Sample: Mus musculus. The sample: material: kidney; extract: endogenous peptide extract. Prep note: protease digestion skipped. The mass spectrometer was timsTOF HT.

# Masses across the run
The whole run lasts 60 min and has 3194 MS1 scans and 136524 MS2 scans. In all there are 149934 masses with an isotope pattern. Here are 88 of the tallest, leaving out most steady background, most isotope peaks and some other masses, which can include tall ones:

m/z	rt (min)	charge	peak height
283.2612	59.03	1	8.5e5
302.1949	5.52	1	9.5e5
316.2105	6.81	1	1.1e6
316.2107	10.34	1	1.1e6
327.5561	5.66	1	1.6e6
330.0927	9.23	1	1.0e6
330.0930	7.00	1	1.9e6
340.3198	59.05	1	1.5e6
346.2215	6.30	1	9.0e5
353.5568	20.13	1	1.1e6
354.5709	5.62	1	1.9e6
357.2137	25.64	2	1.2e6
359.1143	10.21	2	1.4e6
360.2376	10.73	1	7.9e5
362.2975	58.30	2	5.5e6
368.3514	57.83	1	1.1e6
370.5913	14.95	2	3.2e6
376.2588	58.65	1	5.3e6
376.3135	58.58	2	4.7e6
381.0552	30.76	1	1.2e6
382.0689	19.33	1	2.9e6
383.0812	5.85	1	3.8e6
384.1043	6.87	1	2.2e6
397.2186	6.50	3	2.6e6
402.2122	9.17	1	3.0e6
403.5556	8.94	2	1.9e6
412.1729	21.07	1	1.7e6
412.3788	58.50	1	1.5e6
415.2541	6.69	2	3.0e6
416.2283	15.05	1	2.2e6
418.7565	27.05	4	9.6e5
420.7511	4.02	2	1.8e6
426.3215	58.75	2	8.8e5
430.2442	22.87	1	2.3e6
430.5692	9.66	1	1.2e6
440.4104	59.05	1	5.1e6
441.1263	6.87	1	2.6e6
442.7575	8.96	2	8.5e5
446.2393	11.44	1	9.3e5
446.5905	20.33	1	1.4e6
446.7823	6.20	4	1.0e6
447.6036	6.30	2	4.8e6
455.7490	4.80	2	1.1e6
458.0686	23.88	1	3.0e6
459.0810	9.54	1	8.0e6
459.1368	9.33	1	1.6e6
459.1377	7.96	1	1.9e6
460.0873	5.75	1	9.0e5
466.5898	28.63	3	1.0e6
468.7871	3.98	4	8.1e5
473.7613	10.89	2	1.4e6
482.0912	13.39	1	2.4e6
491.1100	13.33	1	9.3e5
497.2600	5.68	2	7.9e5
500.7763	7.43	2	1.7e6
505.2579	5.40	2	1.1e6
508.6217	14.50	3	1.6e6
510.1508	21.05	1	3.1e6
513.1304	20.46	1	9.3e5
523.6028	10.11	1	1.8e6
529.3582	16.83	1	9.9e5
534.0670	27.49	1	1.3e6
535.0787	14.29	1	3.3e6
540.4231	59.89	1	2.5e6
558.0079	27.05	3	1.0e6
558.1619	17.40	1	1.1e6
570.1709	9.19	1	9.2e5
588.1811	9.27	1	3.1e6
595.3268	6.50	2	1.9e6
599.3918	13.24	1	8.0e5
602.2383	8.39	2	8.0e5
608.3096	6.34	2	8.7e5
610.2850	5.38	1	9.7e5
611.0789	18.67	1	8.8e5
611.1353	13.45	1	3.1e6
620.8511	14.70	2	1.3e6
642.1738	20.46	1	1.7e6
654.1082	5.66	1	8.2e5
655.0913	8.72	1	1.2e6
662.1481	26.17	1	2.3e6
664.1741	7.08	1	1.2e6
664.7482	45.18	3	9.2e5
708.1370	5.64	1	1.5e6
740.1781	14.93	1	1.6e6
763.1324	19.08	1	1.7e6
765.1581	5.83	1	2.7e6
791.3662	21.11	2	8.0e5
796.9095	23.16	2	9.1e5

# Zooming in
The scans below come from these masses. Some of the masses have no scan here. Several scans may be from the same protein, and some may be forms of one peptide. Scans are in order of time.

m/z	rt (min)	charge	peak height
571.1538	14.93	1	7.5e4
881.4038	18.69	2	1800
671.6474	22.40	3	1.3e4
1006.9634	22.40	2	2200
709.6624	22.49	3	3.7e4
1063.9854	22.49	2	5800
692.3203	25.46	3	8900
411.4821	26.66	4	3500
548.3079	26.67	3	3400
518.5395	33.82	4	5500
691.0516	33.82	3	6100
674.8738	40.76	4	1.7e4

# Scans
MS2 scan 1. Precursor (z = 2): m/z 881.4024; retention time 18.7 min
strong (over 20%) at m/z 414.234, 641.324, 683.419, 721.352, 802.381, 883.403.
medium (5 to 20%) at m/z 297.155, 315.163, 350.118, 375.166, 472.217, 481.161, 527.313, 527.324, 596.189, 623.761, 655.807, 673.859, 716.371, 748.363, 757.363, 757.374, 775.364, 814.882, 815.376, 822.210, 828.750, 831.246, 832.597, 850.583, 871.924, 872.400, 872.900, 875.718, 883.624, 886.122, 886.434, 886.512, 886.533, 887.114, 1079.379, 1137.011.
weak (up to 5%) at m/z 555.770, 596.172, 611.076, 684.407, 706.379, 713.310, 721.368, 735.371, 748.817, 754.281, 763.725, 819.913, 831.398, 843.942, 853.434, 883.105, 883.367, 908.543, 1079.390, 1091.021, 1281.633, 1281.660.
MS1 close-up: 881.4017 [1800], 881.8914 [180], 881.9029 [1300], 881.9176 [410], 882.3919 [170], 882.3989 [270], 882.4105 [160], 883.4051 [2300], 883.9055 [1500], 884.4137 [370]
Putative peptide: NTVVIRPQEEDMTDD (confidence 99%)
What each peak is: 297.155 [b_3-H2O]; 315.163 [b_3]; 350.118 [y_3]; 414.234 [b_4]; 481.161 [y_4]; 527.324 [b_5]; 596.189 [y_5]; 641.324 [b_11++]; 683.419 [b_6]; 748.363 [b_13-H2O++]; 757.374 [b_13++]; 814.882 [b_14++]; 815.376 [y_14-H2O++]; 872.400 [precursor-H2O++]; 872.900 [precursor-NH3++]; 908.543 [b_8]; 1079.379 [y_9]; 1281.633 [b_11]

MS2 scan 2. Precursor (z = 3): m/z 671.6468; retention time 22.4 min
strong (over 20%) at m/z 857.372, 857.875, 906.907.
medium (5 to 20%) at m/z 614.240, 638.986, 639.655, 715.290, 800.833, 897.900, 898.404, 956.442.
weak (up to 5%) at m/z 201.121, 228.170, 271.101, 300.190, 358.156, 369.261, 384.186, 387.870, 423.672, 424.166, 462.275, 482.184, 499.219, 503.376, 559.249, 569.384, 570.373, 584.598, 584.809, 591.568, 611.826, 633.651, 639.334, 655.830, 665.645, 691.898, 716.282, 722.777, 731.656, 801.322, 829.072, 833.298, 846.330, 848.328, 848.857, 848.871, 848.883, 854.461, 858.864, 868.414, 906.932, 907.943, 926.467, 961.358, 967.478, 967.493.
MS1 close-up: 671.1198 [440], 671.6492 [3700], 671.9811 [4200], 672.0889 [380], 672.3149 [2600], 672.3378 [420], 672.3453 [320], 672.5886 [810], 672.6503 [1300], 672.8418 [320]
Putative peptide: TVVIRPQEEDMTDDLDH (confidence 99%)
What each peak is: 201.121 [b_2]; 271.101 [y_2]; 300.190 [b_3]; 369.261 [int. VIR]; 384.186 [y_3]; 423.672 [y_7++]; 462.275 [b_8++]; 499.219 [y_4]; 569.384 [b_5]; 614.240 [y_5]; 665.645 [precursor-H2O+++]; 715.290 [y_6]; 722.777 [y_12++]; 800.833 [y_13++]; 846.330 [y_7]; 848.857 [y_14-NH3++]; 857.372 [y_14++]; 857.875 [y_14++ M+1]; 897.900 [y_15-H2O++]; 898.404 [y_15-NH3++]; 906.907 [y_15++]; 956.442 [y_16++]; 961.358 [y_8]

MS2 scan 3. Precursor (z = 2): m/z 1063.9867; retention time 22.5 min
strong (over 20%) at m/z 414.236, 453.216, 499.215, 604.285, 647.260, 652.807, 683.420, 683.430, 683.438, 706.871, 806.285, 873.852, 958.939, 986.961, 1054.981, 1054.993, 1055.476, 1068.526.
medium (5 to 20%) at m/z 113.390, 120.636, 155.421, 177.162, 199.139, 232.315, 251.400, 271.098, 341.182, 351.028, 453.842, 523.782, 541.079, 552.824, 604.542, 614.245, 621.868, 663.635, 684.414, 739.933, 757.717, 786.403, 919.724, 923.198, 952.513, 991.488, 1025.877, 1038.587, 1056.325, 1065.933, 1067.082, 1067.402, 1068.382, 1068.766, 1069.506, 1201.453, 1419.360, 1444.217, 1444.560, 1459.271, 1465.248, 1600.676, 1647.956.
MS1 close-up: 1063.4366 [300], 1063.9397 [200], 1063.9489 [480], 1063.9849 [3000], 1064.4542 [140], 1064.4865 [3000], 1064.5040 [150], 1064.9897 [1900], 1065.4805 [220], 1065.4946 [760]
Compared with scan 2, this peptide measures about 114.04 Da heavier. The peaks in common include that scan's y_2, y_4 and y_5. Shifted by that mass: that scan's b_3 to 414.236 (b_4 here), b_5 to 683.420 (b_6 here).
Putative peptide: NTVVIRPQEEDMTDDLDH (confidence 90%)
What each peak is: 271.098 [y_2]; 414.236 [b_4]; 499.215 [y_4]; 614.245 [y_5]; 683.420 [b_6]; 1054.981 [precursor-H2O++]; 1055.476 [precursor-NH3++]; 1201.453 [y_10-H2O]; 1444.560 [y_12]; 1600.676 [y_13]

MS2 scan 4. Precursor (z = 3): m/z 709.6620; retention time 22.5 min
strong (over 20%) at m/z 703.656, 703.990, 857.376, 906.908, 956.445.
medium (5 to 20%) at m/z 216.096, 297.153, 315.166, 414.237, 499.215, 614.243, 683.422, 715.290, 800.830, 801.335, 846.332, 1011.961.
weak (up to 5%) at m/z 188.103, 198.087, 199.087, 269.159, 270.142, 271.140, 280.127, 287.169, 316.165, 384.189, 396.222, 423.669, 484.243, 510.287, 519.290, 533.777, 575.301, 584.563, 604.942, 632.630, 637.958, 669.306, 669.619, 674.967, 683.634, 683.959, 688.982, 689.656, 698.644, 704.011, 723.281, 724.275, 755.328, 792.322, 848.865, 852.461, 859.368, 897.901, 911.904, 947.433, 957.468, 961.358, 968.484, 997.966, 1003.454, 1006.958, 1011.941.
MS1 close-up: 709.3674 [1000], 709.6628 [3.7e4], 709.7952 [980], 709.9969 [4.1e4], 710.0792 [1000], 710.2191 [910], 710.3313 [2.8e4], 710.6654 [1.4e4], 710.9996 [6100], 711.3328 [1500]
Same neutral mass as scan 3, in a different charge state and at about the same time. The peaks in common include scan 3's b_4, b_6, y_4 and y_5.
Putative peptide: NTVVIRPQEEDMTDDLDH (confidence 99%)
What each peak is: 188.103 [a_2]; 198.087 [b_2-H2O]; 216.096 [b_2]; 287.169 [a_3]; 297.153 [b_3-H2O]; 315.166 [b_3]; 384.189 [y_3]; 396.222 [b_4-H2O]; 414.237 [b_4]; 423.669 [y_7++]; 499.215 [y_4]; 510.287 [b_5-NH3]; 519.290 [b_9++]; 575.301 [b_10-NH3++]; 604.942 [y_15+++]; 614.243 [y_5]; 683.422 [b_6]; 703.656 [precursor-H2O+++]; 703.990 [precursor-NH3+++]; 715.290 [y_6]; 792.322 [y_13-NH3++]; 800.830 [y_13++]; 801.335 [y_13++ M+1]; 846.332 [y_7]; 848.865 [y_14-NH3++]; 857.376 [y_14++]; 897.901 [y_15-H2O++]; 906.908 [y_15++]; 947.433 [y_16-H2O++]; 956.445 [y_16++]; 961.358 [y_8]; 997.966 [y_17-H2O++]; 1006.958 [y_17++]

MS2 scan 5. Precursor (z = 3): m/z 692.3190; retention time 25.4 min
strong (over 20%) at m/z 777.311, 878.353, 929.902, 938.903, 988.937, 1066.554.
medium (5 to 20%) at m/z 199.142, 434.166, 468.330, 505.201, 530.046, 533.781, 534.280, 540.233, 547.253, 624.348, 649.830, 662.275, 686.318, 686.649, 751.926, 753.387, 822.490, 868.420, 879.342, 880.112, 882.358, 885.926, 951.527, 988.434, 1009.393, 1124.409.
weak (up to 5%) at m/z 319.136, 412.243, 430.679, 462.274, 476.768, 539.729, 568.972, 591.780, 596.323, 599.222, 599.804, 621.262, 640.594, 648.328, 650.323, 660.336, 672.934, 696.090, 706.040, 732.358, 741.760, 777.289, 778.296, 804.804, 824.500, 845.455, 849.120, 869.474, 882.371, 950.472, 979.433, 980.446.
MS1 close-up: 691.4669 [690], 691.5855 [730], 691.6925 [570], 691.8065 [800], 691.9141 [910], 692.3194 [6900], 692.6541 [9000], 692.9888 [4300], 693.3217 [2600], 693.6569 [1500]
Putative peptide: VVIRPQEEDMTDDLDHY (confidence 99%)
What each peak is: 199.142 [b_2]; 319.136 [y_2]; 430.679 [y_7-H2O++]; 434.166 [y_3]; 468.330 [b_4]; 505.201 [y_8++]; 533.781 [b_9++]; 534.280 [b_9++ M+1]; 547.253 [y_4]; 649.830 [b_11++]; 662.275 [y_5]; 686.318 [precursor-H2O+++]; 686.649 [precursor-NH3+++]; 777.311 [y_6]; 822.490 [b_7]; 878.353 [y_7]; 882.358 [y_14++]; 929.902 [y_15-H2O++]; 938.903 [y_15++]; 951.527 [b_8]; 979.433 [y_16-H2O++]; 988.434 [y_16++]; 988.937 [y_16++ M+1]; 1009.393 [y_8]; 1066.554 [b_9]; 1124.409 [y_9]

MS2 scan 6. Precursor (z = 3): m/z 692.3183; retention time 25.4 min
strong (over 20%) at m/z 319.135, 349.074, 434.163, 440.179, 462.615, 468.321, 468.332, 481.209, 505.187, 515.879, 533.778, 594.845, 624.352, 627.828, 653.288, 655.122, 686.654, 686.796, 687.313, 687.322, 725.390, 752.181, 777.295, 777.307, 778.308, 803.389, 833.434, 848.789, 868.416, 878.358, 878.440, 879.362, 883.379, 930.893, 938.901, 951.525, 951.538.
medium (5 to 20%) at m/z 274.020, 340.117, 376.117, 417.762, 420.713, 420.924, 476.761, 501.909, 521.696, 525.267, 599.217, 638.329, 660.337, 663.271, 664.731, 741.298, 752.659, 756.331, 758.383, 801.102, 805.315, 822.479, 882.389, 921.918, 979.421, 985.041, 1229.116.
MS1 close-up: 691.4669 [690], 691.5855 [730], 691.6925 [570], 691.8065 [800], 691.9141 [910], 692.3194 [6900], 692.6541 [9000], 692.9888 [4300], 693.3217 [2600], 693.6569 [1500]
Same precursor as scan 5 and at about the same time. Shared peaks include scan 5's b_7, b_8, b_9++, y_2, y_3, y_6, y_7 and y_15++.
Putative peptide: VVIRPQEEDMTDDLDHY (confidence 99%)
What each peak is: 319.135 [y_2]; 376.117 [int. EDM]; 434.163 [y_3]; 468.332 [b_4]; 525.267 [b_9-NH3++]; 533.778 [b_9++]; 686.654 [precursor-NH3+++]; 756.331 [b_13-NH3++]; 777.307 [y_6]; 822.479 [b_7]; 878.358 [y_7]; 938.901 [y_15++]; 951.525 [b_8]; 979.421 [y_16-H2O++]

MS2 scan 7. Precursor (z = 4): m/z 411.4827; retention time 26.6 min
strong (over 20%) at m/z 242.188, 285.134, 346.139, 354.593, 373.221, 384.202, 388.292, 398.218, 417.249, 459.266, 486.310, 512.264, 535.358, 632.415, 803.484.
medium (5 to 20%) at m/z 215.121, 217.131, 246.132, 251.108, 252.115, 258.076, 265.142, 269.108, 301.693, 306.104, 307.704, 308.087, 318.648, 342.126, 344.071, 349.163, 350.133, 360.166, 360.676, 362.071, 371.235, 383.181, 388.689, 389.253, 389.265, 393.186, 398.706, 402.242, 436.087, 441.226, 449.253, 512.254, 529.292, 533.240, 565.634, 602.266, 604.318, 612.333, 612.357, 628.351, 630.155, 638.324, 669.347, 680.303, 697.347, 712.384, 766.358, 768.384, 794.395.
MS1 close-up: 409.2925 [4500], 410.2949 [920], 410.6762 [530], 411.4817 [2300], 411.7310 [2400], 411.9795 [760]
Putative peptide: TVFHINQGNPFKLK (confidence 90%)
What each peak is: 242.188 [y_2-H2O]; 373.221 [int. PFK]; 384.202 [int. VFH]; 388.292 [y_3]; 389.253 [int. FKL]; 398.218 [int. FHI]; 402.242 [y_7++]; 486.310 [int. PFKL]; 512.264 [int. FHIN]; 535.358 [y_4]; 632.415 [y_5]; 712.384 [b_6]; 803.484 [y_7]

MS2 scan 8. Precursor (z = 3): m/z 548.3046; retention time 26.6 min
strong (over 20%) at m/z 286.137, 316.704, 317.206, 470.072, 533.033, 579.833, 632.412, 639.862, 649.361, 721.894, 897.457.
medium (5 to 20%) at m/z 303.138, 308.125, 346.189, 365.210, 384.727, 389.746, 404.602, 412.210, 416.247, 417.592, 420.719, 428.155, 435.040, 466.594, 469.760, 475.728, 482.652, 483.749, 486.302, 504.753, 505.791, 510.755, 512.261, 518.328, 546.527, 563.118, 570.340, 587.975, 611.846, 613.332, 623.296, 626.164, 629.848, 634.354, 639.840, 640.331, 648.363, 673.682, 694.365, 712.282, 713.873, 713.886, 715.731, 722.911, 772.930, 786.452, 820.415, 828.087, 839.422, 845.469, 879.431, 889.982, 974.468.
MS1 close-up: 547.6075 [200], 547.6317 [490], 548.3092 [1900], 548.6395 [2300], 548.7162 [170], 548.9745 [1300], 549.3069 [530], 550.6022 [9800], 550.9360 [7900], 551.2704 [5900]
Putative peptide: TVFHINQGNPFKLK (confidence 90%)
What each peak is: 316.704 [y_5++]; 412.210 [b_7-NH3++]; 420.719 [b_7++]; 486.302 [int. PFKL]; 512.261 [int. FHIN]; 518.328 [y_4-NH3]; 579.833 [y_10++]; 632.412 [y_5]; 648.363 [y_11++]; 694.365 [b_6-H2O]; 721.894 [y_12++]; 786.452 [y_7-NH3]; 879.431 [b_8-H2O]; 897.457 [b_8]

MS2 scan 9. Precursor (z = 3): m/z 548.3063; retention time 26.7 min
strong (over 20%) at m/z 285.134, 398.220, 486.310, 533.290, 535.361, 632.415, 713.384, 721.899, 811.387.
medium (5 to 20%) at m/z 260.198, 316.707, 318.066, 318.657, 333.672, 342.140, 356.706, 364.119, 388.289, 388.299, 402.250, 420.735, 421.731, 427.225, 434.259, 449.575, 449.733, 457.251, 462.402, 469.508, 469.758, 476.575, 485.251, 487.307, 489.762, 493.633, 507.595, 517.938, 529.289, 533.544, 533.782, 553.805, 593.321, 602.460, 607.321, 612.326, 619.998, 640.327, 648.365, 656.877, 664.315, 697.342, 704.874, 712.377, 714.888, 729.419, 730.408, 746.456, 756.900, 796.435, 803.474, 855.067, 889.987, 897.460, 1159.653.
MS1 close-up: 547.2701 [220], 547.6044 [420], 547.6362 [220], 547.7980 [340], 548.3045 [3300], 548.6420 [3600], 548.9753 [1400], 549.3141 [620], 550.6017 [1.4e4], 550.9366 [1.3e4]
Same neutral mass as scan 7, in a different charge state and at about the same time. Shared peaks include scan 7's b_6, y_3, y_4, y_5 and y_7.
Putative peptide: TVFHINQGNPFKLK (confidence 99%)
What each peak is: 260.198 [y_2]; 316.707 [y_5++]; 388.289 [y_3]; 398.220 [int. FHI]; 485.251 [b_4]; 486.310 [int. PFKL]; 535.361 [y_4]; 632.415 [y_5]; 648.365 [y_11++]; 712.377 [b_6]; 713.384 [y_12-NH3++]; 721.899 [y_12++]; 729.419 [y_6-NH3]; 746.456 [y_6]; 803.474 [y_7]; 897.460 [b_8]

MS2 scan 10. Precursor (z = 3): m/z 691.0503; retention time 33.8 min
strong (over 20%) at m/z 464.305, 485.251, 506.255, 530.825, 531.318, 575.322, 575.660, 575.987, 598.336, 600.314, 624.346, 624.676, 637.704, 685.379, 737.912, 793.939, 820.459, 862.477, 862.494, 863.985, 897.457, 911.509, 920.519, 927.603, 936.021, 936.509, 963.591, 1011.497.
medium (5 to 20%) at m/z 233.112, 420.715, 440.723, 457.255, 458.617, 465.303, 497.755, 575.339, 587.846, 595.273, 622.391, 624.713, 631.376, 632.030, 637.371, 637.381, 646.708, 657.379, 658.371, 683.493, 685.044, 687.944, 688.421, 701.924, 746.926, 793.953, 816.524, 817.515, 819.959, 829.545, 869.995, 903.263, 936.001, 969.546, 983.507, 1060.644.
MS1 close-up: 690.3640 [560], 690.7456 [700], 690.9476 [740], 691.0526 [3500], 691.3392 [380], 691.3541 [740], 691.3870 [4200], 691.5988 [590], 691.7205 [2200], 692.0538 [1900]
Compared with scan 7, this peptide measures about 428.23 Da heavier. Shifted by that mass: scan 7's y_3 to 816.524 (y_7 here), y_4 to 963.591 (y_8 here), y_5 to 1060.644 (y_9 here).
Putative peptide: TVFHINQGNPFKLKTLVD (confidence 99%)
What each peak is: 233.112 [y_2]; 420.715 [b_7++]; 440.723 [b_8-NH3++]; 457.255 [a_4]; 485.251 [b_4]; 506.255 [b_9++]; 530.825 [y_9++]; 575.322 [y_15+++]; 575.339 [y_5]; 575.660 [y_15+++ M+1]; 587.846 [y_10++]; 598.336 [b_5]; 624.346 [y_16+++]; 624.676 [y_16+++ M+1]; 685.044 [precursor-H2O+++]; 685.379 [precursor-NH3+++]; 688.421 [y_6]; 793.953 [y_14++]; 816.524 [y_7]; 862.477 [y_15++]; 897.457 [b_8]; 911.509 [b_16-NH3++]; 936.021 [y_16++]; 963.591 [y_8]; 969.546 [b_17++]; 983.507 [a_9]; 1011.497 [b_9]; 1060.644 [y_9]

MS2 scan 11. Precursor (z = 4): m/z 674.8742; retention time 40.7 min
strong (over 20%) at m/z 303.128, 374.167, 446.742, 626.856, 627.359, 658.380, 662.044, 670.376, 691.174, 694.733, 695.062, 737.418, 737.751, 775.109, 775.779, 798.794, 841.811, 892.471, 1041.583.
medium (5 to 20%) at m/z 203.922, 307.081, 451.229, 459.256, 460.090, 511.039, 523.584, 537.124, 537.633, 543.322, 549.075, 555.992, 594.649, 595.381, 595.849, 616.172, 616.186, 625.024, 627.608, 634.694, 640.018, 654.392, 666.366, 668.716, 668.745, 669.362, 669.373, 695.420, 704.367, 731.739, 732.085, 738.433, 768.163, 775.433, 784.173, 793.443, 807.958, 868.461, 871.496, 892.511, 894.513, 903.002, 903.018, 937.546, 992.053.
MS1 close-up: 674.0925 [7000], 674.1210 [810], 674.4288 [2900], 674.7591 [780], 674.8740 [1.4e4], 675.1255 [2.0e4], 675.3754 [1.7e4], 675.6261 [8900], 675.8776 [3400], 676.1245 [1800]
Putative peptide: SSQALQVLENSLRKHLPESLKVYG (confidence 90%)
What each peak is: 303.128 [b_3]; 374.167 [b_4]; 446.742 [y_8++]; 626.856 [y_11-H2O++]; 627.359 [y_11-NH3++]; 634.694 [b_17+++]; 670.376 [precursor-H2O++++]; 694.733 [y_18+++]; 695.062 [y_18+++ M+1]; 737.418 [y_19+++]; 737.751 [y_19+++ M+1]; 775.109 [y_20+++]; 798.794 [y_21+++]; 892.471 [y_8]; 903.002 [b_16++]; 992.053 [y_17++]; 1041.583 [y_18++]

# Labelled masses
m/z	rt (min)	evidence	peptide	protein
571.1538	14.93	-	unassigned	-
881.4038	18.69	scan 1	NTVVIRPQEEDMTDD	Keg1
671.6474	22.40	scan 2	TVVIRPQEEDMTDDLDH	Keg1
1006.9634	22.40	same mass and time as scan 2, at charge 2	TVVIRPQEEDMTDDLDH	Keg1
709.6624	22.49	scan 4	NTVVIRPQEEDMTDDLDH	Keg1
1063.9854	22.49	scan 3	NTVVIRPQEEDMTDDLDH	Keg1
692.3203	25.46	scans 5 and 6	VVIRPQEEDMTDDLDHY	Keg1
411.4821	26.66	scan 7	TVFHINQGNPFKLK	Keg1
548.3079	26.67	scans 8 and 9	TVFHINQGNPFKLK	Keg1
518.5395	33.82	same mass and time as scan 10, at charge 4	TVFHINQGNPFKLKTLVD	Keg1
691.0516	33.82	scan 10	TVFHINQGNPFKLKTLVD	Keg1
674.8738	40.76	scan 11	SSQALQVLENSLRKHLPESLKVYG	Keg1

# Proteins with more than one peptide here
- Scans 1, 2, 3, 4, 5, 6, 7, 8, 9, 10 and 11: 7 peptides of Glycine N-acyltransferase-like protein Keg1 (Keg1, Q9DCY0). These scans cover residues 6-47 and 53-71 of its 295 residues.